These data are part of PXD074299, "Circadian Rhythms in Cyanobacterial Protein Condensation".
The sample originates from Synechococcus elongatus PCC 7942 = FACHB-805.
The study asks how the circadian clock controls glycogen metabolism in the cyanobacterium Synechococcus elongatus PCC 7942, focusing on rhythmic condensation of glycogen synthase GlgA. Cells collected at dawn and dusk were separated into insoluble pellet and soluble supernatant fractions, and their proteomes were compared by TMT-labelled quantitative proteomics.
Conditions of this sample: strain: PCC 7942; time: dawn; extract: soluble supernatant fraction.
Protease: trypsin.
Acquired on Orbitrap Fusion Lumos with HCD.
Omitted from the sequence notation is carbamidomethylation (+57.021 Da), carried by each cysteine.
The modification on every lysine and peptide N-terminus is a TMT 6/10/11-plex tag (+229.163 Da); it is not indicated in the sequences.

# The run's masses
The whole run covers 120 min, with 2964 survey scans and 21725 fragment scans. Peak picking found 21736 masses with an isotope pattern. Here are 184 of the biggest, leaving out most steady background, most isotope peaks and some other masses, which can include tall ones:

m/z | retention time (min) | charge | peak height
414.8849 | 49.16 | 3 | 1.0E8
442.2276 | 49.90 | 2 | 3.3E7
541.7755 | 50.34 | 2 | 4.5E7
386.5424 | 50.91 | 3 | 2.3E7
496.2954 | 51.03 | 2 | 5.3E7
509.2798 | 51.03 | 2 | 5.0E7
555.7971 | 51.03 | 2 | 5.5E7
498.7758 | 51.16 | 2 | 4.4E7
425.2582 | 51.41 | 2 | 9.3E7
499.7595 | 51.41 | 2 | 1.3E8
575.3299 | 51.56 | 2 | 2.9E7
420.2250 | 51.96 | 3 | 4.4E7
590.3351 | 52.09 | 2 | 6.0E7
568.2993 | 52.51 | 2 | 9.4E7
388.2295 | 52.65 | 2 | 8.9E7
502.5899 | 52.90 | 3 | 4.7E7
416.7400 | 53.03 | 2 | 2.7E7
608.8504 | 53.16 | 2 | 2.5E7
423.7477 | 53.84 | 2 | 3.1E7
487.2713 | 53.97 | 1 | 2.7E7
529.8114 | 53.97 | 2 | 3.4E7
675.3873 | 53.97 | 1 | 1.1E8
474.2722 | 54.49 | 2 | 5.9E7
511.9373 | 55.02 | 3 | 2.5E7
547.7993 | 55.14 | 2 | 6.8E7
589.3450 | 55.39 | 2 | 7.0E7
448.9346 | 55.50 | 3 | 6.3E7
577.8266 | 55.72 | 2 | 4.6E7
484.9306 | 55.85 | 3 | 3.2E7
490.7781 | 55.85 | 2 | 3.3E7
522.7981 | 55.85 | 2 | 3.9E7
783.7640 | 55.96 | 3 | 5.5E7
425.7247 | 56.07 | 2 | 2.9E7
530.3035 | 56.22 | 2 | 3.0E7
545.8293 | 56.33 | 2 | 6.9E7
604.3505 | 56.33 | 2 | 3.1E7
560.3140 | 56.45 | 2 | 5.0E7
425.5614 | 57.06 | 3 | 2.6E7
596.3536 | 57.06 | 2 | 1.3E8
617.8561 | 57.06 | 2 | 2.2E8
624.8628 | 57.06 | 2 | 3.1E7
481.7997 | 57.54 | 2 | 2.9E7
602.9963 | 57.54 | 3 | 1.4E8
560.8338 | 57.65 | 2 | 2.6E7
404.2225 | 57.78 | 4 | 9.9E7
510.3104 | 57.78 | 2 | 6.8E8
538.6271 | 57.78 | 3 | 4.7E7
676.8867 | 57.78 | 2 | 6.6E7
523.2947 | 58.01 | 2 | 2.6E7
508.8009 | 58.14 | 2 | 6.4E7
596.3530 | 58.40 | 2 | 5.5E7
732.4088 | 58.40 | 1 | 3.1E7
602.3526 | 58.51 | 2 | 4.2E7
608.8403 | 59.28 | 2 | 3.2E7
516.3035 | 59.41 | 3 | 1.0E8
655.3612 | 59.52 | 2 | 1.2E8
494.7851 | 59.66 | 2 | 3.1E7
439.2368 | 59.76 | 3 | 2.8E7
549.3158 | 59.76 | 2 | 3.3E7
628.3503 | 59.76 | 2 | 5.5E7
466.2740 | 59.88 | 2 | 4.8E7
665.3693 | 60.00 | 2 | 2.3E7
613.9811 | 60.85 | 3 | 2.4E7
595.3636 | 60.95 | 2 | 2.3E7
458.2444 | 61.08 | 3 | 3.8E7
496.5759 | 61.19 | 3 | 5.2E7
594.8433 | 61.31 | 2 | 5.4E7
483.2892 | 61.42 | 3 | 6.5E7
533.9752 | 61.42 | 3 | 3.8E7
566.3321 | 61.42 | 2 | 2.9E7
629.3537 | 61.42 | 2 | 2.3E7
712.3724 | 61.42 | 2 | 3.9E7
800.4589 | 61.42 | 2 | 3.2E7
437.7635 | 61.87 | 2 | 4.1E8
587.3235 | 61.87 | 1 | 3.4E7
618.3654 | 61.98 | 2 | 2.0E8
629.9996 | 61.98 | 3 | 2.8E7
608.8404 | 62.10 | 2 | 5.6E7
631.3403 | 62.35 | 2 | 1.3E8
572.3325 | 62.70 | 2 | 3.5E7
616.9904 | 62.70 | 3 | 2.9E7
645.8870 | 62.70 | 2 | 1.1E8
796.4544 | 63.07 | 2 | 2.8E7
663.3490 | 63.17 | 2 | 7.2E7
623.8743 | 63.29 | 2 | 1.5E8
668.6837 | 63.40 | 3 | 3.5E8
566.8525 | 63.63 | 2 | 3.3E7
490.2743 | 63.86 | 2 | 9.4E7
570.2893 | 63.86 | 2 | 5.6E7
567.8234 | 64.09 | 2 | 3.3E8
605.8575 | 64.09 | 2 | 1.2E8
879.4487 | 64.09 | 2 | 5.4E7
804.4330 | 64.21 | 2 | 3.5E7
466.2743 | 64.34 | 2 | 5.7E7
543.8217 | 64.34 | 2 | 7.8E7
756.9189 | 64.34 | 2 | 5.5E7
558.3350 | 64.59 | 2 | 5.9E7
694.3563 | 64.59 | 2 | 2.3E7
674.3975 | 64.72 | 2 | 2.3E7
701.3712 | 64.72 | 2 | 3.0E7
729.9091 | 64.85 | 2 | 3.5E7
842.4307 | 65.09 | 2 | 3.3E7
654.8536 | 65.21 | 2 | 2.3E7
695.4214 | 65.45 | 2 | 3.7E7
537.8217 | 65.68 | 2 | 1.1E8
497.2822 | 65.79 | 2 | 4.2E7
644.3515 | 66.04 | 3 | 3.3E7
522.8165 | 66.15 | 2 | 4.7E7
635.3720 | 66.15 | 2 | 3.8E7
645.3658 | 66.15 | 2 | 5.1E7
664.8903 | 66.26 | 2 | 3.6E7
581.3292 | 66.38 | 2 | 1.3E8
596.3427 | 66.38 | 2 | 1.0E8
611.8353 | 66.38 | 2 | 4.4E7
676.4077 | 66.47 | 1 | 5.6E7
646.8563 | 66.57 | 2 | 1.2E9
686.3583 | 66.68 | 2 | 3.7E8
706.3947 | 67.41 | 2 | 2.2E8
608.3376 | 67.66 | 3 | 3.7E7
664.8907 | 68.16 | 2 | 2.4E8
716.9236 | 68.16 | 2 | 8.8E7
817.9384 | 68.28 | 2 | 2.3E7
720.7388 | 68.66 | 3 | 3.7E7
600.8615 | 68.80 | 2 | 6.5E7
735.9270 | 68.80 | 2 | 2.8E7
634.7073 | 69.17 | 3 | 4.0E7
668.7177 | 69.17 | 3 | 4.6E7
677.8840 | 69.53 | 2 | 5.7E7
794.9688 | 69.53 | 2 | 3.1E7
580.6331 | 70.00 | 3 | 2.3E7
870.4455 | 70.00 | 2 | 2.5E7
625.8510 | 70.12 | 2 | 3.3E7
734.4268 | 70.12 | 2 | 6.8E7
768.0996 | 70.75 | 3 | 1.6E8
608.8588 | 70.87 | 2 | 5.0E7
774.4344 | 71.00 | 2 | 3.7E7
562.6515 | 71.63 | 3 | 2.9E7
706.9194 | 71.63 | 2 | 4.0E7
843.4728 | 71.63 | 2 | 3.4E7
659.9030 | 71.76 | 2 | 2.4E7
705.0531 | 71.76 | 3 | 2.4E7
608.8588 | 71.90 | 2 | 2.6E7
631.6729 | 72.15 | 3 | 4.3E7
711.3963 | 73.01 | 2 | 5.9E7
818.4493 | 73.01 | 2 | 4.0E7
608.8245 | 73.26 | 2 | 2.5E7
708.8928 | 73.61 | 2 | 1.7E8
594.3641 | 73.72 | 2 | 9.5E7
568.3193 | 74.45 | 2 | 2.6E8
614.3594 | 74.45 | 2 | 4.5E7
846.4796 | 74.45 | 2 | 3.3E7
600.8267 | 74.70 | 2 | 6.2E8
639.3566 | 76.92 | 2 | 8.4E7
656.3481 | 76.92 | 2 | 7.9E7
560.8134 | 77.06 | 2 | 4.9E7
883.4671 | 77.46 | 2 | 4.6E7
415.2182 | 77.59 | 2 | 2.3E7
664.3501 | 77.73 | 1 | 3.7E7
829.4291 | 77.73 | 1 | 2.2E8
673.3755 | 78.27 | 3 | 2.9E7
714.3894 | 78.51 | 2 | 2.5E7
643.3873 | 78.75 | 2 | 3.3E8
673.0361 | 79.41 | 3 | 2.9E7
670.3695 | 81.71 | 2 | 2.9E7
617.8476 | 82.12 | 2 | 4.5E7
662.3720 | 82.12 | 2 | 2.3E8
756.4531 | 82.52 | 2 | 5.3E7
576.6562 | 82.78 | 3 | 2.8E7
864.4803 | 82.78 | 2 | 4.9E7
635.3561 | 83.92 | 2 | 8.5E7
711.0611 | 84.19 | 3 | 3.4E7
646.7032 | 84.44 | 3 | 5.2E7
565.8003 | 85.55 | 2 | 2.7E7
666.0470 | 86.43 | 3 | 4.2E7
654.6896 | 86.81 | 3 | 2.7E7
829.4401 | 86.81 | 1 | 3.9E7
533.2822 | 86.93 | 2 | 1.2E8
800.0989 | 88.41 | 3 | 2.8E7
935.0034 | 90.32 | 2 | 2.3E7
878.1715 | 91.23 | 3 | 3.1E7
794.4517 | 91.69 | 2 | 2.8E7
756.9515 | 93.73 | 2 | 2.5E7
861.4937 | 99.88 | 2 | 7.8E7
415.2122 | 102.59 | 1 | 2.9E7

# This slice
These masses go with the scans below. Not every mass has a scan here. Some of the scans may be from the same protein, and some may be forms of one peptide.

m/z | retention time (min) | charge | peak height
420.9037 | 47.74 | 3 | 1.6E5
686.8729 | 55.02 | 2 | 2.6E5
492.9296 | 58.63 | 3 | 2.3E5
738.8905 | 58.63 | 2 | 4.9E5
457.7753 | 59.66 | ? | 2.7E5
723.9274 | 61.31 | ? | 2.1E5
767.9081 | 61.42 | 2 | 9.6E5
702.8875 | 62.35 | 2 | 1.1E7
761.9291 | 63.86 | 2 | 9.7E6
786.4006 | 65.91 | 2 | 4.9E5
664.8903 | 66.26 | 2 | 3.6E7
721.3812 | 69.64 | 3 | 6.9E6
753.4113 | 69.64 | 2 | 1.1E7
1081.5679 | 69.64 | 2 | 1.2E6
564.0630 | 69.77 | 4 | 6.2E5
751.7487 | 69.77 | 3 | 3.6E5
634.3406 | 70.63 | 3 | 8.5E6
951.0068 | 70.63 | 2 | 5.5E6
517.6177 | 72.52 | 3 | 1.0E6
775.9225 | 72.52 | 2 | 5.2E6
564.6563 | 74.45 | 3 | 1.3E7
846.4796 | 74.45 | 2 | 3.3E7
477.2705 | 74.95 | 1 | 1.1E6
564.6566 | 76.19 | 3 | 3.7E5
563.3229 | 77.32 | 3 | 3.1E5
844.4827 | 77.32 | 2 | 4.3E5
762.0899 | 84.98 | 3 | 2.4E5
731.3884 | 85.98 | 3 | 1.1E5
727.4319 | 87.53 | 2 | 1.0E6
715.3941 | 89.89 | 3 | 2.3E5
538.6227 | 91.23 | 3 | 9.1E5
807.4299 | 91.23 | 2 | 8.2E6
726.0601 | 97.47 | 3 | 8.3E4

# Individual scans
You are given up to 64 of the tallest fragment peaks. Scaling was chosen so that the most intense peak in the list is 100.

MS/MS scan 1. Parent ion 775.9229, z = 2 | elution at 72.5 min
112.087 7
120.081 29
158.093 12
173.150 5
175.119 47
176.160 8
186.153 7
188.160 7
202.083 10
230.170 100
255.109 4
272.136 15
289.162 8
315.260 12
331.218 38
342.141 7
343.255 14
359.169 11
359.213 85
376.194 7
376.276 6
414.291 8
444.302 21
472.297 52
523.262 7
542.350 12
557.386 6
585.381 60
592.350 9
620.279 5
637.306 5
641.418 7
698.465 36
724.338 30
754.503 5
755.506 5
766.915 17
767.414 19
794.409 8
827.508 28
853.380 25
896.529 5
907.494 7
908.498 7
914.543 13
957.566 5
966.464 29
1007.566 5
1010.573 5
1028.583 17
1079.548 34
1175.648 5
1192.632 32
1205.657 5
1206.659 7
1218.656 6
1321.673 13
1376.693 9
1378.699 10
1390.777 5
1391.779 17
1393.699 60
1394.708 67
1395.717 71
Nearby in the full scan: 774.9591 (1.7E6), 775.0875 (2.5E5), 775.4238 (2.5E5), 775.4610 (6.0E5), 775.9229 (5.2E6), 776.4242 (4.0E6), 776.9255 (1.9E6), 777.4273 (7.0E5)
Fragment ions:
175.119	y1
289.162	y2
376.194	y3
523.262	y4
637.306	y5
724.338	y6
853.380	y7
966.464	y8
1079.548	y9
1192.632	y10
359.213	b1
472.297	b2
585.381	b3
698.465	b4
827.508	b5
914.543	b6
1028.583	b7
1175.648	b8
158.093	y1-NH3
272.136	y2-NH3
359.169	y3-NH3
620.279	y5-NH3
896.529	b6-H2O
1010.573	b7-H2O
331.218	a1
444.302	a2
557.386	a3
766.915	precursor-H2O++
767.414	precursor-NH3++
202.083	internal SN
112.087	imm. R-NH3
120.081	imm. F
230.170	tag ion
Best match: EILIESNFSNR
Match probability: 0.99
Protein: Pentapeptide repeat (Synpcc7942_0313, Q31RH4)
Probable second peptide in the scan: IAQVLSDSEK/2 at m/z 774.46, with y1 376.276, b2 414.291, b3 542.350, y3 592.350, b4 641.418, b5 754.503, y5 794.409, y6 907.494, y9 1205.657

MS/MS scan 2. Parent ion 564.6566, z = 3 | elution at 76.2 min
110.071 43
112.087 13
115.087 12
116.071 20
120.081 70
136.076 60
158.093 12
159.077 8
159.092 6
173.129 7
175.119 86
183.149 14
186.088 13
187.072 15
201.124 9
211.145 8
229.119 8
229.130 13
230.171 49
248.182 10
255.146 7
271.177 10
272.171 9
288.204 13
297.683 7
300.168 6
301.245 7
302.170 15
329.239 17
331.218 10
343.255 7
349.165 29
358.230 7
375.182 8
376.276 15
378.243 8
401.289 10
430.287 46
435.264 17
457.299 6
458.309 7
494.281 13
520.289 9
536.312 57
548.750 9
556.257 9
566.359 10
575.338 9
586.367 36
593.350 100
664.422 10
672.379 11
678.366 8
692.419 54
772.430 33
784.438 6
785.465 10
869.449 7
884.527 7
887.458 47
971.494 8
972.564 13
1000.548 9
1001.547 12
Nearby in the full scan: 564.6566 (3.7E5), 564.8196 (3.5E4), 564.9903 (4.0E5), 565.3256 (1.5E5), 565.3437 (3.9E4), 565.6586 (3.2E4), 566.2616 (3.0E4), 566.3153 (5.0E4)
Fragment ions:
175.119	y1
288.204	y2
401.289	y3
586.367	y5
772.430	y7
887.458	y8
1000.548	y9
329.239	b1
430.287	b2
593.350	b3
692.419	b4
158.093	y1-NH3
271.177	y2-NH3
869.449	y8-H2O
575.338	b3-H2O
301.245	a1
664.422	a4
159.077	internal GE-CO
186.088	internal GQ
187.072	internal GE
201.124	internal ID-CO
229.119	internal ID
112.087	imm. R-NH3
136.076	imm. Y
230.171	tag ion
Best match: VTYVIDGEGQIIR
Match probability: 0.99
Protein: thioredoxin-dependent peroxiredoxin (Synpcc7942_2180, Q31L59)

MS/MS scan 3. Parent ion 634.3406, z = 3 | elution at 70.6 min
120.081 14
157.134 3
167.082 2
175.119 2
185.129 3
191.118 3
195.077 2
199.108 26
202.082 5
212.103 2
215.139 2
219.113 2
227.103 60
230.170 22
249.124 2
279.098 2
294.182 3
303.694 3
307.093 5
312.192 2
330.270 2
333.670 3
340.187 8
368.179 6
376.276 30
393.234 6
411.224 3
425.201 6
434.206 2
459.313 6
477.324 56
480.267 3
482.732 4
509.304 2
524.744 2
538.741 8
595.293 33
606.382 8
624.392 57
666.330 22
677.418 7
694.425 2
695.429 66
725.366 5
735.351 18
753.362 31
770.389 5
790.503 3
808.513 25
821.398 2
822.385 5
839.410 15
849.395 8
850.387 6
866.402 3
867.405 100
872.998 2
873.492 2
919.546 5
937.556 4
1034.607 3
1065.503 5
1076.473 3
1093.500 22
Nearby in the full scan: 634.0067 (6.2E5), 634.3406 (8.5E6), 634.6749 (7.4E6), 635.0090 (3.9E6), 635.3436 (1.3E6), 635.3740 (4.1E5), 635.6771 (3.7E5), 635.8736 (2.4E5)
Fragment ions:
376.276	y1
477.324	y2
624.392	y3
695.429	y4
808.513	y5
937.556	y6
1034.607	y7
393.234	b1
480.267	b2
595.293	b3
666.330	b4
753.362	b5
867.405	b6
1093.500	b8
459.313	y2-H2O
606.382	y3-H2O
303.694	y3-H2O++
677.418	y4-H2O
790.503	y5-H2O
919.546	y6-H2O
735.351	b5-H2O
849.395	b6-H2O
1076.473	b8-NH3
725.366	a5
839.410	a6
1065.503	a8
157.134	internal IA-CO
185.129	internal IA
191.118	internal AF-CO
199.108	internal PE-CO
202.082	internal SN
212.103	internal NP
219.113	internal AF
227.103	internal PE
249.124	internal FT
340.187	internal PEI
411.224	internal PEIA
120.081	imm. F
230.170	tag ion
850.387	b6-H2O isotope
Best match: YSDASNPEIAFTK
Match probability: 0.99
Protein: Leucine--tRNA ligase (leuS, Q31LW9)

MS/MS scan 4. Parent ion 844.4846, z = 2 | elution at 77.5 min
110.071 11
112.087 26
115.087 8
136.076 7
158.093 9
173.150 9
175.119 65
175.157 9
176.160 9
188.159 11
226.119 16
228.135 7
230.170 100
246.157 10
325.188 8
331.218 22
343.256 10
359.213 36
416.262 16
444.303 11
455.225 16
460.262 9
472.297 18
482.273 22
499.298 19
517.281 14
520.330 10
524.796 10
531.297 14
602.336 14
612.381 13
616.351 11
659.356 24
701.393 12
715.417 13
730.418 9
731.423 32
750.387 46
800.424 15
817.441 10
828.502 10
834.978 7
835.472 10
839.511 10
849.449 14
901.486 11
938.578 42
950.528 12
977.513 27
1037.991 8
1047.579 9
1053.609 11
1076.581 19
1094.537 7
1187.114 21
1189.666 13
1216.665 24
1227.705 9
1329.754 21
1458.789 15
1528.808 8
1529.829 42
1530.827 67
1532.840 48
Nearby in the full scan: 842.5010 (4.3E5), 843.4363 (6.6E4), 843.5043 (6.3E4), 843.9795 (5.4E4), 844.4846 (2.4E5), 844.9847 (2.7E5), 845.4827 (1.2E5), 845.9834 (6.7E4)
Fragment ions:
175.119	y1
499.298	y4
612.381	y5
839.511	y7
938.578	y8
1053.609	y9
1216.665	y10
1329.754	y11
359.213	b1
472.297	b2
750.387	b4
849.449	b5
977.513	b6
1076.581	b7
1189.666	b8
158.093	y1-NH3
482.273	y4-NH3
331.218	a1
444.303	a2
835.472	precursor-H2O++
325.188	internal PQV
112.087	imm. R-NH3
136.076	imm. Y
230.170	tag ion
Best match: ELYDVQVLPQVR
Match probability: 0.99
Protein: Conserved hypothetical protein CHP03032 domain-containing protein (Synpcc7942_1336, Q31NK3)

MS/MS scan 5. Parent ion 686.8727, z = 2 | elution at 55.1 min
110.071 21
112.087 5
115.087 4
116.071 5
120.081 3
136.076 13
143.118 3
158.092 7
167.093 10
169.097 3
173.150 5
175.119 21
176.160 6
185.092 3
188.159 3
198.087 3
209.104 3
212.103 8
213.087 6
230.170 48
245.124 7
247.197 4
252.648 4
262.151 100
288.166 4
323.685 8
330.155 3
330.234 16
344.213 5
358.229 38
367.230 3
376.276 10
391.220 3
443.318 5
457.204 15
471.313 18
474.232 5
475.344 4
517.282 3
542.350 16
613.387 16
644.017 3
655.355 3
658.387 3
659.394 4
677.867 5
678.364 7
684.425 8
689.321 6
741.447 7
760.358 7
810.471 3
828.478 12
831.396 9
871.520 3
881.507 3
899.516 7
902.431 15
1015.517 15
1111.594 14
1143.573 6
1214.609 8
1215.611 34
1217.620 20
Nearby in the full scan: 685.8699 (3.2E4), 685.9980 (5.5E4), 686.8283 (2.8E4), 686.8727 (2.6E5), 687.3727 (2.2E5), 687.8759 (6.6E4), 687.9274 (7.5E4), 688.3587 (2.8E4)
Fragment ions:
175.119	y1
262.151	y2
474.232	y4
689.321	y7
760.358	y8
831.396	y9
902.431	y10
1015.517	y11
358.229	b1
471.313	b2
542.350	b3
613.387	b4
684.425	b5
741.447	b6
828.478	b7
899.516	b8
1111.594	b10
158.092	y1-NH3
245.124	y2-NH3
457.204	y4-NH3
810.471	b7-H2O
881.507	b8-H2O
330.234	a1
443.318	a2
871.520	a8
677.867	precursor-H2O++
678.364	precursor-NH3++
169.097	internal AP
185.092	internal PD-CO
213.087	internal PD
112.087	imm. R-NH3
230.170	tag ion
Best match: QLAAAGSAPDSR
Match probability: 0.99
Protein: Glutamine--fructose-6-phosphate aminotransferase [isomerizing] (glmS, Q31QV3)

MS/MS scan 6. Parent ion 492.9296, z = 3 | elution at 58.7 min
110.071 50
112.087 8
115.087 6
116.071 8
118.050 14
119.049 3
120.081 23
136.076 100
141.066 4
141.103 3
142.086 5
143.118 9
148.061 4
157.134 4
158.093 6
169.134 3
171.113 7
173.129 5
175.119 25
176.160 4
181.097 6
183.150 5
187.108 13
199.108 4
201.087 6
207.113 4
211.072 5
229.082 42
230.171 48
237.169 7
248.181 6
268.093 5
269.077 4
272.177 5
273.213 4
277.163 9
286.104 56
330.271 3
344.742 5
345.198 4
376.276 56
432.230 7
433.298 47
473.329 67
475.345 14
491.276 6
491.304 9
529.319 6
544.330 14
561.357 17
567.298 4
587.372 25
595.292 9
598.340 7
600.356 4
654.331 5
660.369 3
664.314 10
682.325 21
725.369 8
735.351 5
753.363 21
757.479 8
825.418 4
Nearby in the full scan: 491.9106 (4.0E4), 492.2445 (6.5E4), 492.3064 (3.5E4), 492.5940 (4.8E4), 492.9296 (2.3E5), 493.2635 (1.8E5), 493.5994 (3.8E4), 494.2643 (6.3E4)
Fragment ions:
376.276	y1
433.298	y2
561.357	y3
345.198	b1
432.230	b2
595.292	b3
682.325	b4
753.363	b5
544.330	y3-NH3
664.314	b4-H2O
735.351	b5-H2O
567.298	a3
654.331	a4
725.369	a5
136.076	imm. Y
230.171	tag ion
Best match: DSYSAYQGK
Match probability: 0.99
Protein: thioredoxin-dependent peroxiredoxin (Synpcc7942_2180, Q31L59)

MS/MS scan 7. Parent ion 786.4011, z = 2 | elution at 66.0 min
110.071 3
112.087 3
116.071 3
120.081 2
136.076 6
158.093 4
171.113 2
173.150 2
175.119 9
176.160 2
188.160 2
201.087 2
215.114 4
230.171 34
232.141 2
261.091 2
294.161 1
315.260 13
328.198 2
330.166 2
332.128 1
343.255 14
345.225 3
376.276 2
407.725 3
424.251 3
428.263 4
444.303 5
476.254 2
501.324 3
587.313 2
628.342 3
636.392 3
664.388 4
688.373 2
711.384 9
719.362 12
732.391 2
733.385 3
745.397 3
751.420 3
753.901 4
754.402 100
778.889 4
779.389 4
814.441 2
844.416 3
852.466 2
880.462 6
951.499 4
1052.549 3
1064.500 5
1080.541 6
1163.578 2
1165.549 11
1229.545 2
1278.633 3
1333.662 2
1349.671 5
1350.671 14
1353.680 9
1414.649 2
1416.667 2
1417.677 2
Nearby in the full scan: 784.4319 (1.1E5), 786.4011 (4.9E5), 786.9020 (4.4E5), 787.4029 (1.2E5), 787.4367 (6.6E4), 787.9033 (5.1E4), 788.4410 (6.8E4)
Fragment ions:
175.119	y1
232.141	y2
345.225	y3
1229.545	y11
343.255	b1
444.303	b2
501.324	b3
664.388	b4
751.420	b5
880.462	b6
951.499	b7
1080.541	b8
158.093	y1-NH3
215.114	y2-NH3
328.198	y3-NH3
428.263	y4-CH4SO
628.342	y6-CH4SO
844.416	y8-CH4SO
1064.500	y10-CH4SO
1165.549	y11-CH4SO
1163.578	b9-CH4SO
315.260	a1
636.392	a4
852.466	a6
1052.549	a8
754.402	precursor-CH4SO++
112.087	imm. R-NH3
136.076	imm. Y
230.171	tag ion
Best match: ITGYSEAEM(+15.99)LGR
Match probability: 0.99
Protein: Response regulator receiver modulated diguanylate cyclase/phosphodiesterase with PAS/PAC sensor(S) (Synpcc7942_1355, Q31NI4)

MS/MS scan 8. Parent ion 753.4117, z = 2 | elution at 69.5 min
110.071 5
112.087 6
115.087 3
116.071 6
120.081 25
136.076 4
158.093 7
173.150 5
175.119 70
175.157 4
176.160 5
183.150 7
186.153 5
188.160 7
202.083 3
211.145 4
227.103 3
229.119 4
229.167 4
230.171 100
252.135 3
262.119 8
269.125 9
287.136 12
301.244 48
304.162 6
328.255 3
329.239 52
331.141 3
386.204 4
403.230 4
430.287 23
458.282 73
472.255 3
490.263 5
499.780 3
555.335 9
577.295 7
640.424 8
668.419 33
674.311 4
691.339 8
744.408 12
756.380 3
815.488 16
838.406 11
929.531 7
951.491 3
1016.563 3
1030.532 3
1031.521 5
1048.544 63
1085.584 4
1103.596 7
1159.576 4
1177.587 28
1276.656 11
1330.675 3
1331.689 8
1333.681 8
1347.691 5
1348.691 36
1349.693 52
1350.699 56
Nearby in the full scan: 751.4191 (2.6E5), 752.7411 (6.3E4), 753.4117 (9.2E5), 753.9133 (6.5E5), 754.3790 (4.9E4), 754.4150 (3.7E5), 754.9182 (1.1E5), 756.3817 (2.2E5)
Fragment ions:
175.119	y1
304.162	y2
403.230	y3
490.263	y4
577.295	y5
691.339	y6
838.406	y7
951.491	y8
1048.544	y9
1177.587	y10
329.239	b1
458.282	b2
555.335	b3
668.419	b4
815.488	b5
929.531	b6
1016.563	b7
1103.596	b8
158.093	y1-NH3
287.136	y2-NH3
386.204	y3-NH3
472.255	y4-H2O
674.311	y6-NH3
1030.532	y9-H2O
1031.521	y9-NH3
1159.576	y10-H2O
1085.584	b8-H2O
301.244	a1
430.287	a2
640.424	a4
744.408	precursor-H2O++
183.150	internal PI-CO
202.083	internal NS
211.145	internal PI
227.103	internal EP
229.119	internal VE
262.119	internal FN
112.087	imm. R-NH3
120.081	imm. F
230.171	tag ion
Best match: VEPIFNSSVER
Match probability: 0.99
Protein: Uncharacterized protein (Synpcc7942_2395, Q31KJ4)

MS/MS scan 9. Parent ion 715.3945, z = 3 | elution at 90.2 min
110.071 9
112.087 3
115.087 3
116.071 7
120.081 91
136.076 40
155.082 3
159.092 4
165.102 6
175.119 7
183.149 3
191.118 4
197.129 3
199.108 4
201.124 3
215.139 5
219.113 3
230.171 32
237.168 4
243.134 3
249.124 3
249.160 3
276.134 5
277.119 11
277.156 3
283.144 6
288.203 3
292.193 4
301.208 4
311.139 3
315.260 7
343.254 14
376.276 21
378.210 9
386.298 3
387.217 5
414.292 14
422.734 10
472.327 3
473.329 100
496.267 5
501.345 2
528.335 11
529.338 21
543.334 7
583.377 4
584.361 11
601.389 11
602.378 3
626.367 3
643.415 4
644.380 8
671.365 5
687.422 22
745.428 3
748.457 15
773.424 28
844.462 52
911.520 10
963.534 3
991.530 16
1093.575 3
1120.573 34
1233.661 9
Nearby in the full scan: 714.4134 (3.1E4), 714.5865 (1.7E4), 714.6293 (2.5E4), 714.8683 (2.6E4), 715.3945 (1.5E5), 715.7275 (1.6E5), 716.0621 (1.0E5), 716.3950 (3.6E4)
Fragment ions:
376.276	y1
473.329	y2
237.168	y2++
601.389	y3
748.457	y4
911.520	y5
301.208	b1
414.292	b2
543.334	b3
644.380	b4
773.424	b5
844.462	b6
991.530	b7
1120.573	b8
1233.661	b9
583.377	y3-H2O
584.361	y3-NH3
626.367	b4-H2O
386.298	a2
745.428	a5
963.534	a7
191.118	internal AF-CO
215.139	internal IE-CO
219.113	internal AF
243.134	internal IE
249.124	internal FE-CO
249.160	internal LY-CO
276.134	internal FQ
277.119	internal FE
277.156	internal LY
283.144	internal YF-CO
311.139	internal YF
120.081	imm. F
136.076	imm. Y
230.171	tag ion
Best match: AIETEAFELYFQPK
Match probability: 0.99
Protein: Response regulator receiver modulated diguanylate cyclase/phosphodiesterase with PAS/PAC sensor(S) (Synpcc7942_1355, Q31NI4)

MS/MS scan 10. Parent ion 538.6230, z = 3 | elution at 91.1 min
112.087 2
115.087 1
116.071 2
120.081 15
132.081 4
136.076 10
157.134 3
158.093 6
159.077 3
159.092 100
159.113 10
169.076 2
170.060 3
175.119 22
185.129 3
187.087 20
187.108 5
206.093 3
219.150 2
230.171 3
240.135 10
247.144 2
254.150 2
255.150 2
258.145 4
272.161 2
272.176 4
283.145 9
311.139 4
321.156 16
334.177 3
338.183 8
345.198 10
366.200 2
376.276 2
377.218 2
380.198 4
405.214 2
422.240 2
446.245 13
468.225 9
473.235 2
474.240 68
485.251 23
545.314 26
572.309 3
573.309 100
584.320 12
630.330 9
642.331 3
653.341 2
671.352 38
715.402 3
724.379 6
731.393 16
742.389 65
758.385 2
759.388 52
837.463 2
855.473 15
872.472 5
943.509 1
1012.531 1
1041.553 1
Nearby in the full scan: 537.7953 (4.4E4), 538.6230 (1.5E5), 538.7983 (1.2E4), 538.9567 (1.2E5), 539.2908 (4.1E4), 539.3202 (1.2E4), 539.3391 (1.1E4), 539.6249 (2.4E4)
Fragment ions:
175.119	y1
338.183	y2
485.251	y3
584.320	y4
671.352	y5
742.389	y6
855.473	y7
1041.553	y8
345.198	b1
474.240	b2
573.309	b3
759.388	b4
872.472	b5
943.509	b6
158.093	y1-NH3
321.156	y2-NH3
468.225	y3-NH3
653.341	y5-H2O
724.379	y6-H2O
837.463	y7-H2O
1012.531	b7-H2O
446.245	a2
545.314	a3
731.393	a4
157.134	internal IA-CO
159.077	internal AS
159.113	internal SV-CO
185.129	internal IA
187.108	internal SV
219.150	internal VF-CO
240.135	internal ASV-H2O
247.144	internal VF
254.150	internal IAS-H2O
258.145	internal ASV
272.161	internal IAS
283.145	internal FY-CO
311.139	internal FY
334.177	internal SVF
405.214	internal ASVF
112.087	imm. R-NH3
120.081	imm. F
136.076	imm. Y
159.092	imm. W
230.171	tag ion
Best match: DEVWIASVFYR
Match probability: 0.99
Protein: Cyanate hydratase (cynS, Q59948)

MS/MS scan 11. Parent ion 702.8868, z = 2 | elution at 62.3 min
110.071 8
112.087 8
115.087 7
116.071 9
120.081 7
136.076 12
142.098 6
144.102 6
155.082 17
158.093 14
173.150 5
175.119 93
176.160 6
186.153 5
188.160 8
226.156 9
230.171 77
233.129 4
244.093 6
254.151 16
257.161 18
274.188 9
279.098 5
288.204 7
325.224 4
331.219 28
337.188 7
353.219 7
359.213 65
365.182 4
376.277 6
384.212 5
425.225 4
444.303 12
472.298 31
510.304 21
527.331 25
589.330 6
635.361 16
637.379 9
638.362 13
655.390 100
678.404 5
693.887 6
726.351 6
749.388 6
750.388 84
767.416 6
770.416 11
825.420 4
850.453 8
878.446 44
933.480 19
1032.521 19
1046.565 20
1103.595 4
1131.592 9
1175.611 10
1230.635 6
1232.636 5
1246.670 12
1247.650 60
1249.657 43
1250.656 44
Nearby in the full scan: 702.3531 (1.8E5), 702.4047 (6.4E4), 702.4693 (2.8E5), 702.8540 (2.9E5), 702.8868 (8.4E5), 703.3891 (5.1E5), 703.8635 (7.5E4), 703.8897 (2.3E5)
Fragment ions:
175.119	y1
274.188	y2
527.331	y5
655.390	y6
770.416	y7
933.480	y8
1046.565	y9
359.213	b1
472.298	b2
635.361	b3
750.388	b4
878.446	b5
1032.521	b7
1131.592	b8
158.093	y1-NH3
257.161	y2-NH3
510.304	y5-NH3
638.362	y6-NH3
331.219	a1
444.303	a2
850.453	a5
1103.595	a8
693.887	precursor-H2O++
155.082	internal PG
244.093	internal DQ
254.151	internal PGV
279.098	internal YD
353.219	internal PGVV
112.087	imm. R-NH3
136.076	imm. Y
230.171	tag ion
Best match: EIYDQPGVVR
Match probability: 0.99
Protein: Glutamine--fructose-6-phosphate aminotransferase [isomerizing] (glmS, Q31QV3)

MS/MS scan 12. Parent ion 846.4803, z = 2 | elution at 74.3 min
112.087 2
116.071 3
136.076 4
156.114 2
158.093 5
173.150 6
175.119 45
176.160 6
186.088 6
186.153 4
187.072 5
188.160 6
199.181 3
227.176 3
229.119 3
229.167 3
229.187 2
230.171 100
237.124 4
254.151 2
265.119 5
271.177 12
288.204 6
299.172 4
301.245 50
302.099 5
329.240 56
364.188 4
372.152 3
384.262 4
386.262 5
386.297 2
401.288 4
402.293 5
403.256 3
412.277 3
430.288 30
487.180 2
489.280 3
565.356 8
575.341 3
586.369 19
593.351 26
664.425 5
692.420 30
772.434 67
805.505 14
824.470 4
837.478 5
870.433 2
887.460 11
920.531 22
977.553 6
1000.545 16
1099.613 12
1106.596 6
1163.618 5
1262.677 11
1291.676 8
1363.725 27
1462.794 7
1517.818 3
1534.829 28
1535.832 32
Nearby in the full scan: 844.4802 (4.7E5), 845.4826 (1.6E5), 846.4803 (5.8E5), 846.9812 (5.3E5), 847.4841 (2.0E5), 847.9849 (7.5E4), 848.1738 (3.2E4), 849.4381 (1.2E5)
The same neutral mass as scan 2, in a different charge state, but 2 min earlier. Shared peaks include that scan's b4, y1, y2, y3, y5, y7, y8 and y9.
Fragment ions:
175.119	y1
288.204	y2
401.288	y3
586.369	y5
772.434	y7
887.460	y8
1000.545	y9
1099.613	y10
1262.677	y11
1363.725	y12
329.240	b1
430.288	b2
593.351	b3
692.420	b4
805.505	b5
920.531	b6
977.553	b7
1106.596	b8
1163.618	b9
1291.676	b10
158.093	y1-NH3
271.177	y2-NH3
384.262	y3-NH3
870.433	y8-NH3
412.277	b2-H2O
575.341	b3-H2O
301.245	a1
402.293	a2
565.356	a3
664.425	a4
837.478	precursor-H2O++
186.088	internal GQ
187.072	internal GE
199.181	internal II-CO
227.176	internal II
229.119	internal ID
237.124	internal TY-CO
265.119	internal TY
299.172	internal GQI
302.099	internal DGE
364.188	internal TYV
372.152	internal GEGQ
112.087	imm. R-NH3
136.076	imm. Y
230.171	tag ion
Best match: VTYVIDGEGQIIR
Match probability: 0.99
Protein: thioredoxin-dependent peroxiredoxin (Synpcc7942_2180, Q31L59)

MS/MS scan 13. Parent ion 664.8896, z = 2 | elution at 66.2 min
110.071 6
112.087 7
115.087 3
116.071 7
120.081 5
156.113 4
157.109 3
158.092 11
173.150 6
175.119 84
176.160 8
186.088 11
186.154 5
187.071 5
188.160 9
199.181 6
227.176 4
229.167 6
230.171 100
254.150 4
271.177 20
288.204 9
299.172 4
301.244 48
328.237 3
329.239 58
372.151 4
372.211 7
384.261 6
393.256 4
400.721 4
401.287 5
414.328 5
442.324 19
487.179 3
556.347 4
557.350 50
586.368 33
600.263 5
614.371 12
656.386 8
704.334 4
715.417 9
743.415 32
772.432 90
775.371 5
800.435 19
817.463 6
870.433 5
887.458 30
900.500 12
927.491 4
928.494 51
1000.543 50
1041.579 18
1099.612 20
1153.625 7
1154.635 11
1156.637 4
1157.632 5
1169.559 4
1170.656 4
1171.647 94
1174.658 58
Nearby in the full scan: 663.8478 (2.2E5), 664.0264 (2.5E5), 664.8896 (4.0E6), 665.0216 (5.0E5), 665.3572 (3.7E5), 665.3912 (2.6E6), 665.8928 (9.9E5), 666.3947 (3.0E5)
Against scan 12, this peptide measures about 363.18 Da lighter. Shared peaks include that scan's b1, y1, y2, y3, y5, y7, y8 and y9. Shifted by that mass: scan 12's b5 to 442.324 (b2 here), b6 to 557.350 (b3 here), b7 to 614.371 (b4 here), b8 to 743.415 (b5 here), b9 to 800.435 (b6 here).
Fragment ions:
175.119	y1
288.204	y2
401.287	y3
586.368	y5
772.432	y7
887.458	y8
1000.543	y9
329.239	b1
442.324	b2
557.350	b3
614.371	b4
743.415	b5
800.435	b6
928.494	b7
1041.579	b8
157.109	y1-H2O
158.092	y1-NH3
271.177	y2-NH3
384.261	y3-NH3
870.433	y8-NH3
301.244	a1
414.328	a2
715.417	a5
900.500	a7
186.088	internal GQ
187.071	internal GE
199.181	internal II-CO
227.176	internal II
299.172	internal GQI
372.151	internal GEGQ
112.087	imm. R-NH3
230.171	tag ion
Best match: VIDGEGQIIR
Match probability: 0.99
Protein: thioredoxin-dependent peroxiredoxin (Synpcc7942_2180, Q31L59)

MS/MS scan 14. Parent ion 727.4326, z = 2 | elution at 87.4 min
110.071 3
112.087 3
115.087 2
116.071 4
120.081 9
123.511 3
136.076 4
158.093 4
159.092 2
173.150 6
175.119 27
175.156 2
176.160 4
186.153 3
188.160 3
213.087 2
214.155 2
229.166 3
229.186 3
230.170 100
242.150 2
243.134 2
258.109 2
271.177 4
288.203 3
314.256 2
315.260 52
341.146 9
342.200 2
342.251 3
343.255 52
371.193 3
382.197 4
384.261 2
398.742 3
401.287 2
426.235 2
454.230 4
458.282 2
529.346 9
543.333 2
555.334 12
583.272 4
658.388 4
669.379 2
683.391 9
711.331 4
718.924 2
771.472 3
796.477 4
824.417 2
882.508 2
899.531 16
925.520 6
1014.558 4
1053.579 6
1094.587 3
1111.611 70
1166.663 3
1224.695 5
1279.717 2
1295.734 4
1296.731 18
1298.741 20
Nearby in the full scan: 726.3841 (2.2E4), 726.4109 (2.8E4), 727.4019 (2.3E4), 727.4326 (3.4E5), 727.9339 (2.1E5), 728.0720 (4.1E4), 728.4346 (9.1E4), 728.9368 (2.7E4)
Fragment ions:
175.119	y1
288.203	y2
401.287	y3
529.346	y4
658.388	y5
771.472	y6
899.531	y7
1014.558	y8
1111.611	y9
343.255	b1
555.334	b3
683.391	b4
796.477	b5
925.520	b6
1053.579	b7
1166.663	b8
158.093	y1-NH3
271.177	y2-NH3
384.261	y3-NH3
882.508	y7-NH3
1094.587	y9-NH3
315.260	a1
718.924	precursor-NH3++
213.087	internal PD
214.155	internal QI-CO
242.150	internal QI
243.134	internal IE
258.109	internal EQ
341.146	internal PDQ
371.193	internal QIE
454.230	internal PDQI
583.272	internal PDQIE
711.331	internal PDQIEQ
112.087	imm. R-NH3
230.170	tag ion
Best match: IPDQIEQLLR
Match probability: 0.99
Protein: Glutamine--fructose-6-phosphate aminotransferase [isomerizing] (glmS, Q31QV3)

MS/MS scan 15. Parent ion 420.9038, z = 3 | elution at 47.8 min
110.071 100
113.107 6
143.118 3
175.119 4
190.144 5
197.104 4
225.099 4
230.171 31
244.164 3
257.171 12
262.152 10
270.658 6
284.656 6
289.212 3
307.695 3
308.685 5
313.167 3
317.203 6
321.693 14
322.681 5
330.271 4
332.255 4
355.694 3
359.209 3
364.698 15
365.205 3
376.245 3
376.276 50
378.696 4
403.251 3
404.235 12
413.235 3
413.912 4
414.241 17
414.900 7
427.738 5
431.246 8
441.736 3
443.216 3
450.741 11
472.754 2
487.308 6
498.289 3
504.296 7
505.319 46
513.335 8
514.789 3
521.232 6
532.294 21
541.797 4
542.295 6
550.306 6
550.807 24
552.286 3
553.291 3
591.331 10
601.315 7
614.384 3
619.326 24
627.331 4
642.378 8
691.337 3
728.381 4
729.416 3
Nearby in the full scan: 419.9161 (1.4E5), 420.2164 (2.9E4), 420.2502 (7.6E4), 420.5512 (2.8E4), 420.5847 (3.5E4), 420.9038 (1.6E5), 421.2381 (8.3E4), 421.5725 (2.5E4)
Fragment ions:
376.276	y1
505.319	y2
642.378	y3
321.693	y3++
729.416	y4
365.205	y4++
472.754	y6++
317.203	b1
404.235	b2
532.294	b3
619.326	b4
378.696	b5++
443.216	b6++
487.308	y2-H2O
601.315	b4-H2O
504.296	a3
591.331	a4
414.900	precursor-H2O+++
197.104	internal SH-CO
225.099	internal SH
110.071	imm. H
230.171	tag ion
Best match: SSQSHEK
Match probability: 0.99
Protein: Glutamine--fructose-6-phosphate aminotransferase [isomerizing] (glmS, Q31QV3)

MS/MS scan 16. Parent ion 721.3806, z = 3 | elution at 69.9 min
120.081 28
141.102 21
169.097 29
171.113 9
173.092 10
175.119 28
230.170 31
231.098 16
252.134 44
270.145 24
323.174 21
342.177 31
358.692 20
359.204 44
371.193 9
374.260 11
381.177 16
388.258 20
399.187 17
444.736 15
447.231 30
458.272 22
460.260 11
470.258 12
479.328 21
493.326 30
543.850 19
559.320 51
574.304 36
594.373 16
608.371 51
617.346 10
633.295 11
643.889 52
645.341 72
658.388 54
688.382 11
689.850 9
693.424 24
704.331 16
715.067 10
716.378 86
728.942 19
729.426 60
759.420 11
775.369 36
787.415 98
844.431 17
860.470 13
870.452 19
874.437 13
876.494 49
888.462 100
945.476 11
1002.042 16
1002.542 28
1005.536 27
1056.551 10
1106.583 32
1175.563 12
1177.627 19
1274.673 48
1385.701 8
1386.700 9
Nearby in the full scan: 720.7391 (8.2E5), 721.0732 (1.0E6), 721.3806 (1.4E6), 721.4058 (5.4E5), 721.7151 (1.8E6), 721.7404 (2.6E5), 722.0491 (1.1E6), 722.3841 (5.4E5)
Fragment ions:
175.119	y1
359.204	y3
458.272	y4
559.320	y5
658.388	y6
729.426	y7
876.494	y8
1005.536	y9
1106.583	y10
1177.627	y11
1274.673	y12
460.260	b2
574.304	b3
645.341	b4
716.378	b5
787.415	b6
888.462	b7
1056.551	b9
342.177	y3-NH3
870.452	b7-H2O
617.346	a4
688.382	a5
759.420	a6
860.470	a7
141.102	internal PA-CO
169.097	internal PA
171.113	internal AV
173.092	internal AT
231.098	internal TE
252.134	internal ATP-H2O
270.145	internal ATP
371.193	internal TPAT
399.187	internal PATE
120.081	imm. F
230.170	tag ion
Best match: TENAAATPATEFAVTVPSR
Match probability: 0.99
Protein: Beta sliding clamp (dnaN, P52023)
Probable second peptide in the scan: SKTPLTEAVAAADSQGR/3 at m/z 720.74, with y4 447.231, y6 633.295, y7 704.331, y8 775.369, y9 874.437, y10 945.476, y12 1175.563, y14 1385.701

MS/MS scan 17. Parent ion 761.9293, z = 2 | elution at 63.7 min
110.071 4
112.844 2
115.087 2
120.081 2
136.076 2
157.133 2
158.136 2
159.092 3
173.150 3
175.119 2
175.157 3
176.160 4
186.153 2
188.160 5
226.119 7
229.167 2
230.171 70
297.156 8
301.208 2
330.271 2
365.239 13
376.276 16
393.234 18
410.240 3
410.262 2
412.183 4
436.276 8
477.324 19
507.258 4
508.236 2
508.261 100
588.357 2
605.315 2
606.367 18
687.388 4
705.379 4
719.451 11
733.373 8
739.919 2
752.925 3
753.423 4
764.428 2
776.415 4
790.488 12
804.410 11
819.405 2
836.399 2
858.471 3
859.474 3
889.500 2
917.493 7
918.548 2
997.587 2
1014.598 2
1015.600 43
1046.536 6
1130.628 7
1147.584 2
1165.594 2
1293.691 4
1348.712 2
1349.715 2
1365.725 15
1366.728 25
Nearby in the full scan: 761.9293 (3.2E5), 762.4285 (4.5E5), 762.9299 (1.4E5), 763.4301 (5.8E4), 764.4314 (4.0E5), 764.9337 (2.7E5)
Fragment ions:
376.276	y1
477.324	y2
606.367	y3
719.451	y4
790.488	y5
918.548	y6
1015.600	y7
1130.628	y8
393.234	b1
508.261	b2
605.315	b3
733.373	b4
804.410	b5
917.493	b6
1046.536	b7
1147.584	b8
588.357	y3-H2O
997.587	y7-H2O
365.239	a1
705.379	a4
776.415	a5
889.500	a6
752.925	precursor-H2O++
753.423	precursor-NH3++
226.119	internal PQ
297.156	internal PQA
410.240	internal PQAI
412.183	internal DPQA
136.076	imm. Y
230.171	tag ion
Best match: YDPQAIETK
Match probability: 0.99
Protein: Leucine--tRNA ligase (leuS, Q31LW9)

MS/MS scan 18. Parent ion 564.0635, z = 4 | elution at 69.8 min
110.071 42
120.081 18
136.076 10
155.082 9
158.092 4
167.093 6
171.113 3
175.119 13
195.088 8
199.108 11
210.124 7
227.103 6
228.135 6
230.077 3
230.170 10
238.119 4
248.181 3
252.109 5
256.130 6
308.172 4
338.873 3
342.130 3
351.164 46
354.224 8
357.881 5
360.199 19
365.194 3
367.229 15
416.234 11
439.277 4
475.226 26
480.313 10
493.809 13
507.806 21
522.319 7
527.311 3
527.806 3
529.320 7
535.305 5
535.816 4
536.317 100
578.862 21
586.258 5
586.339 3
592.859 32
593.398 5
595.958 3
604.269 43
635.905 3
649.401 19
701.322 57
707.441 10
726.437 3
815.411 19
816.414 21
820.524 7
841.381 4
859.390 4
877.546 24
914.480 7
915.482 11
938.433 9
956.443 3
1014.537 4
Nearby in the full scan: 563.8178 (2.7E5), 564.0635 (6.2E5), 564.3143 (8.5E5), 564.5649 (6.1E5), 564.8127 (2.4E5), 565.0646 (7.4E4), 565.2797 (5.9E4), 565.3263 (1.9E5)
Fragment ions:
175.119	y1
360.199	y3
475.226	y4
238.119	y4++
604.269	y5
701.322	y6
351.164	y6++
859.390	y8
956.443	y9
367.229	b1
480.313	b2
593.398	b3
707.441	b4
354.224	b4++
820.524	b5
877.546	b6
439.277	b6++
507.806	b7++
338.873	b7+++
536.317	b8++
357.881	b8+++
592.859	b9++
649.401	b10++
726.437	b12++
158.092	y1-NH3
586.258	y5-H2O
841.381	y8-H2O
938.433	y9-H2O
527.311	b8-H2O++
527.806	b8-NH3++
155.082	internal PG
167.093	internal GH-CO
171.113	internal LG
195.088	internal GH
199.108	internal TP
227.103	internal PE
228.135	internal LN
230.077	internal DN
252.109	internal GHG
256.130	internal PGT
308.172	internal LGH
342.130	internal PED
365.194	internal LGHG
110.071	imm. H
230.170	tag ion
Best match: HILNLGHGILPGTPEDNAR
Match probability: 0.99
Protein: Uroporphyrinogen decarboxylase (hemE, P16891)

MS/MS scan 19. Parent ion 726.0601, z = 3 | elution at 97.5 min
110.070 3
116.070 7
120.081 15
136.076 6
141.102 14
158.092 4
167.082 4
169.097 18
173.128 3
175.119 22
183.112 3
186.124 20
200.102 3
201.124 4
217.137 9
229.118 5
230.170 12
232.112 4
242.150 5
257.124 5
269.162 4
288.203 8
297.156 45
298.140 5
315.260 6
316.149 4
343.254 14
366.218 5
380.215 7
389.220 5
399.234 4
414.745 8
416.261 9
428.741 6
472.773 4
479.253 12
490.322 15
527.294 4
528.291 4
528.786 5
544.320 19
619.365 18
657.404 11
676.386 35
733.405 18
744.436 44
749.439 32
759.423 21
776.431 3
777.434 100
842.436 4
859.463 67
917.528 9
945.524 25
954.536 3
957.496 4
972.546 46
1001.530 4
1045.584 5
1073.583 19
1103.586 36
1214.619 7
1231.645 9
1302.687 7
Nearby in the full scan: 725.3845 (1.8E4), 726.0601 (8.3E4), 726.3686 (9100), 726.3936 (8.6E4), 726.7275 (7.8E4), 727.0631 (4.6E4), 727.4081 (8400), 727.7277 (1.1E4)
Fragment ions:
175.119	y1
288.203	y2
416.261	y3
544.320	y4
657.404	y5
744.436	y6
859.463	y7
972.546	y8
1103.586	y9
1231.645	y10
1302.687	y11
343.254	b1
490.322	b2
619.365	b3
676.386	b4
777.434	b5
945.524	b7
1073.583	b8
158.092	y1-NH3
399.234	y3-NH3
527.294	y4-NH3
842.436	y7-NH3
954.536	y8-H2O
1214.619	y10-NH3
759.423	b5-H2O
315.260	a1
749.439	a5
917.528	a7
1045.584	a8
141.102	internal PA-CO
169.097	internal PA
173.128	internal SL-CO
183.112	internal SL-H2O
200.102	internal AQ
201.124	internal SL
229.118	internal LD
242.150	internal LQ
257.124	internal QQ
297.156	internal PAQ
298.140	internal LDS-H2O
316.149	internal LDS
120.081	imm. F
230.170	tag ion
Best match: LFEGTPAQMLDSLQQLR
Match probability: 0.99
Protein: Hydroxyacylglutathione hydrolase (gloB, Q31ND6)

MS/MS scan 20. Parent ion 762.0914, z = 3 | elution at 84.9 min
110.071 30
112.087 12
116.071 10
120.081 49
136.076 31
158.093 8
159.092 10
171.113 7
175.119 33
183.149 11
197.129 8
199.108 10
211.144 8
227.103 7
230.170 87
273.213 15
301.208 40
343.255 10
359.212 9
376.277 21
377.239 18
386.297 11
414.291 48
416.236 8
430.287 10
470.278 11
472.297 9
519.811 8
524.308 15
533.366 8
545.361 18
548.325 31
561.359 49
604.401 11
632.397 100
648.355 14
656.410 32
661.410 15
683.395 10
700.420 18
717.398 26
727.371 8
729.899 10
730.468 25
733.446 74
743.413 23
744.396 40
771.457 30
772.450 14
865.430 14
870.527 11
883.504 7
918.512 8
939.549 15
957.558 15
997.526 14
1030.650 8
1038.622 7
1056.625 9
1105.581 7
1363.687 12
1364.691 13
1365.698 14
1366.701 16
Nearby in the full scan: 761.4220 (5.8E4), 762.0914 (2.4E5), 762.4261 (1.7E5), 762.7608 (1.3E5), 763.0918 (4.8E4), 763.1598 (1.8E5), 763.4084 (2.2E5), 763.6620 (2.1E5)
Fragment ions:
376.277	y1
548.325	y3
661.410	y4
918.512	y6
430.287	b2
700.420	b6
771.457	b7
870.527	b8
957.558	b9
1056.625	b10
939.549	b9-H2O
1038.622	b10-H2O
120.081	imm. F
136.076	imm. Y
230.170	tag ion
772.450	b7 isotope
Best match: TVVGGGAVSVFYEQLGDK
Match probability: 0.99
Protein: Elongator protein 3 (Synpcc7942_0799, Q31Q38)

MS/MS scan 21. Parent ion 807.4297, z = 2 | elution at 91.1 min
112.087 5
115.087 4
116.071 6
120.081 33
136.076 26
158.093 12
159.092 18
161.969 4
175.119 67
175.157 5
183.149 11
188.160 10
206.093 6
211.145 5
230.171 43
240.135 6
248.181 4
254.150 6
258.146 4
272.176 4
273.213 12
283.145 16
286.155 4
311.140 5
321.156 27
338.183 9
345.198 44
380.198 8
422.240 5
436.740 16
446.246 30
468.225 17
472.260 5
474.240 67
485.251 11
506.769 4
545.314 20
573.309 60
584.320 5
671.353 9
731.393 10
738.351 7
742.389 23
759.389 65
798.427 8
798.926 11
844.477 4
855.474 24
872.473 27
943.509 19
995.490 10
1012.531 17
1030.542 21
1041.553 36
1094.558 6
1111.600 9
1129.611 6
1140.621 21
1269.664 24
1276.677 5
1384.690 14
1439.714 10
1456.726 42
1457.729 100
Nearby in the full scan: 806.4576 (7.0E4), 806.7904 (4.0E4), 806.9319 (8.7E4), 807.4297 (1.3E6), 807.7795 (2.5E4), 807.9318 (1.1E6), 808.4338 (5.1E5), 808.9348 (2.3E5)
Same neutral mass as scan 10, in a different charge state and at about the same time. Shared peaks include that scan's y1, y2, y3, y4, y5, y6, y7 and y8.
Fragment ions:
175.119	y1
338.183	y2
485.251	y3
584.320	y4
671.353	y5
742.389	y6
855.474	y7
1041.553	y8
1140.621	y9
1269.664	y10
345.198	b1
474.240	b2
573.309	b3
759.389	b4
872.473	b5
943.509	b6
1030.542	b7
1129.611	b8
1276.677	b9
158.093	y1-NH3
321.156	y2-NH3
468.225	y3-NH3
1012.531	b7-H2O
1111.600	b8-H2O
446.246	a2
545.314	a3
731.393	a4
844.477	a5
798.427	precursor-H2O++
240.135	internal ASV-H2O
258.146	internal ASV
283.145	internal FY-CO
286.155	internal VW
311.140	internal FY
112.087	imm. R-NH3
120.081	imm. F
136.076	imm. Y
159.092	imm. W
230.171	tag ion
798.926	precursor-H2O++ isotope
Best match: DEVWIASVFYR
Match probability: 0.99
Protein: Cyanate hydratase (cynS, Q59948)

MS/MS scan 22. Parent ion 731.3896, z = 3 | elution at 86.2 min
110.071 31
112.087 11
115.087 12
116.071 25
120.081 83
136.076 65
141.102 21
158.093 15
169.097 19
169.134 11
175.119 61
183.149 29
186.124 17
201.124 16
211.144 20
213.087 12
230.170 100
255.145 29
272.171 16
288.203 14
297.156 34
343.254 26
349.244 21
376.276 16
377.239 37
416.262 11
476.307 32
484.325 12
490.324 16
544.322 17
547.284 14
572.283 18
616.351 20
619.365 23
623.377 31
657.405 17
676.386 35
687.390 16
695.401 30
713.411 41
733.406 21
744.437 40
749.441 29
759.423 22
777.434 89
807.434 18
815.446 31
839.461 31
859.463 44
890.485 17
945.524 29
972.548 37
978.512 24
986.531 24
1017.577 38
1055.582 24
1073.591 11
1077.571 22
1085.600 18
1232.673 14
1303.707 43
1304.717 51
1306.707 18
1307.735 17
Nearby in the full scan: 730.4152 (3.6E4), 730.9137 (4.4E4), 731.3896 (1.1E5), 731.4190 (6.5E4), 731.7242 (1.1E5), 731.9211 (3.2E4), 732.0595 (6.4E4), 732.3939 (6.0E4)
Compared with scan 19, the neutral mass is about 15.99 Da heavier. The peaks in common include that scan's y1, y2, y3, y4, y5, y6, y7 and y8.
Fragment ions:
175.119	y1
288.203	y2
416.262	y3
544.322	y4
657.405	y5
744.437	y6
859.463	y7
972.548	y8
343.254	b1
490.324	b2
619.365	b3
676.386	b4
777.434	b5
945.524	b7
1073.591	b8
158.093	y1-NH3
759.423	b5-H2O
1055.582	b8-H2O
749.441	a5
297.156	internal PAQ
112.087	imm. R-NH3
120.081	imm. F
230.170	tag ion
Best match: LFEGTPAQM(+15.99)LDSLQQLR
Match probability: 0.99
Protein: Hydroxyacylglutathione hydrolase (gloB, Q31ND6)

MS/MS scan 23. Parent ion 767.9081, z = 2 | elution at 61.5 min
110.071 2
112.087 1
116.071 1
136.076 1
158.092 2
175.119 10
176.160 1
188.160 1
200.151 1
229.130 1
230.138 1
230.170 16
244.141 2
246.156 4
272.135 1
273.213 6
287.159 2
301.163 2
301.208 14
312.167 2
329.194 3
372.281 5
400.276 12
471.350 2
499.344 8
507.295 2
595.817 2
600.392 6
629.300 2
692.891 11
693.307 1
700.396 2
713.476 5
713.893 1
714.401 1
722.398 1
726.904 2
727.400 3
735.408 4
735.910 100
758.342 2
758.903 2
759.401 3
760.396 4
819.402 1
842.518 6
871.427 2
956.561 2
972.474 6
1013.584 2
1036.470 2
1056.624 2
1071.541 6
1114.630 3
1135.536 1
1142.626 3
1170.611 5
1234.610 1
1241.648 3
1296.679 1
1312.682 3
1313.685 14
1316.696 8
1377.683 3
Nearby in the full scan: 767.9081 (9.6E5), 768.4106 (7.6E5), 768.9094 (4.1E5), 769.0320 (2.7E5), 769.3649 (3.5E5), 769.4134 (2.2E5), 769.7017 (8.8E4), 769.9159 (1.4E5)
Fragment ions:
175.119	y1
246.156	y2
1036.470	y9
1135.536	y10
1234.610	y11
301.208	b1
400.276	b2
499.344	b3
600.392	b4
713.476	b5
842.518	b6
956.561	b7
1013.584	b8
1142.626	b9
158.092	y1-NH3
229.130	y2-NH3
329.194	y3-CH4SO
629.300	y6-CH4SO
758.342	y7-CH4SO
871.427	y8-CH4SO
972.474	y9-CH4SO
1071.541	y10-CH4SO
1170.611	y11-CH4SO
273.213	a1
372.281	a2
471.350	a3
1114.630	a9
735.910	precursor-CH4SO++
758.903	precursor-H2O++
759.401	precursor-NH3++
112.087	imm. R-NH3
230.170	tag ion
Best match: AVVTLENGEM(+15.99)AR
Match probability: 0.99
Protein: Glutamine--fructose-6-phosphate aminotransferase [isomerizing] (glmS, Q31QV3)

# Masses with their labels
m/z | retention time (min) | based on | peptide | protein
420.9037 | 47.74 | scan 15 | SSQSHEK | glmS
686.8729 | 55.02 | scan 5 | QLAAAGSAPDSR | glmS
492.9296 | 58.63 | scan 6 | DSYSAYQGK | thioredoxin-dependent peroxiredoxin (Q31L59)
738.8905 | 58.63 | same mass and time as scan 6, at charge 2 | DSYSAYQGK | thioredoxin-dependent peroxiredoxin (Q31L59)
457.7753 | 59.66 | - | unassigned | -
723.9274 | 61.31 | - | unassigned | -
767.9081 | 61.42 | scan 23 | AVVTLENGEM(+15.99)AR | glmS
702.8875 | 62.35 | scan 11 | EIYDQPGVVR | glmS
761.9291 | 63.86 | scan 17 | YDPQAIETK | leuS
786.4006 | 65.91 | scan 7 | ITGYSEAEM(+15.99)LGR | Response regulator receiver modulated diguanylate cyclase/phosphodiesterase with PAS/PAC sensor(S) (Q31NI4)
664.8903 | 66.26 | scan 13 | VIDGEGQIIR | thioredoxin-dependent peroxiredoxin (Q31L59)
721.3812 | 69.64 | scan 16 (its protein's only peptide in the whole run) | TENAAATPATEFAVTVPSR | dnaN (rests on one peptide)
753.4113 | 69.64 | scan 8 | VEPIFNSSVER | Uncharacterized protein (Q31KJ4)
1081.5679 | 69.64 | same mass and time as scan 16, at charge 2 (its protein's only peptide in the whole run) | TENAAATPATEFAVTVPSR | dnaN (rests on one peptide)
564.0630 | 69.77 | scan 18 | HILNLGHGILPGTPEDNAR | hemE
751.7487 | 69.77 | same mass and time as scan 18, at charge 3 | HILNLGHGILPGTPEDNAR | hemE
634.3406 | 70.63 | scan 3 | YSDASNPEIAFTK | leuS
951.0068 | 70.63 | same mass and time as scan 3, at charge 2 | YSDASNPEIAFTK | leuS
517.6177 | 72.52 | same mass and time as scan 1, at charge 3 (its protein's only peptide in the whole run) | EILIESNFSNR | Pentapeptide repeat (Q31RH4) (rests on one peptide)
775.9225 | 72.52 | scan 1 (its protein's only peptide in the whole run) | EILIESNFSNR | Pentapeptide repeat (Q31RH4) (rests on one peptide)
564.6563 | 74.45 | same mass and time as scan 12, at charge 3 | VTYVIDGEGQIIR | thioredoxin-dependent peroxiredoxin (Q31L59)
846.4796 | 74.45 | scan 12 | VTYVIDGEGQIIR | thioredoxin-dependent peroxiredoxin (Q31L59)
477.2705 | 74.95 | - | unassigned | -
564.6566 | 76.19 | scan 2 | VTYVIDGEGQIIR | thioredoxin-dependent peroxiredoxin (Q31L59)
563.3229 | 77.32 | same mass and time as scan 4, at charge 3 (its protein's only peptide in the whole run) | ELYDVQVLPQVR | Conserved hypothetical protein CHP03032 domain-containing protein (Q31NK3) (rests on one peptide)
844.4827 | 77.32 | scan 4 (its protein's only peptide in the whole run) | ELYDVQVLPQVR | Conserved hypothetical protein CHP03032 domain-containing protein (Q31NK3) (rests on one peptide)
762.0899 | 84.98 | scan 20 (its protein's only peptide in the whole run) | TVVGGGAVSVFYEQLGDK | Elongator protein 3 (Q31Q38) (rests on one peptide)
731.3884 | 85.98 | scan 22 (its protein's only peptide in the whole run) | LFEGTPAQM(+15.99)LDSLQQLR | gloB (rests on one peptide)
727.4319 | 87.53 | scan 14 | IPDQIEQLLR | glmS
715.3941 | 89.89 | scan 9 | AIETEAFELYFQPK | Response regulator receiver modulated diguanylate cyclase/phosphodiesterase with PAS/PAC sensor(S) (Q31NI4)
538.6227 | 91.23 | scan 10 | DEVWIASVFYR | cynS
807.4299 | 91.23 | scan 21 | DEVWIASVFYR | cynS
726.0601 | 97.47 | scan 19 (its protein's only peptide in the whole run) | LFEGTPAQMLDSLQQLR | gloB (rests on one peptide)

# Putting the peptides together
- Scans 2, 6, 12 and 13: 3 peptides of thioredoxin-dependent peroxiredoxin (Synpcc7942_2180, Q31L59). These scans cover residues 54-62 and 113-125 of its 145 residues.
- Scans 3 and 17: 2 peptides of Leucine--tRNA ligase (leuS, Q31LW9). These scans cover residues 21-29 and 523-535 of its 865 residues.
- Scans 5, 11, 14, 15 and 23: 5 peptides of Glutamine--fructose-6-phosphate aminotransferase [isomerizing] (glmS, Q31QV3). These scans cover residues 139-150, 212-223, 265-274, 457-463 and 474-483 of its 641 residues.
- Scans 7 and 9: 2 peptides of Response regulator receiver modulated diguanylate cyclase/phosphodiesterase with PAS/PAC sensor(S) (Synpcc7942_1355, Q31NI4). These scans cover residues 405-416 and 680-693 of its 929 residues.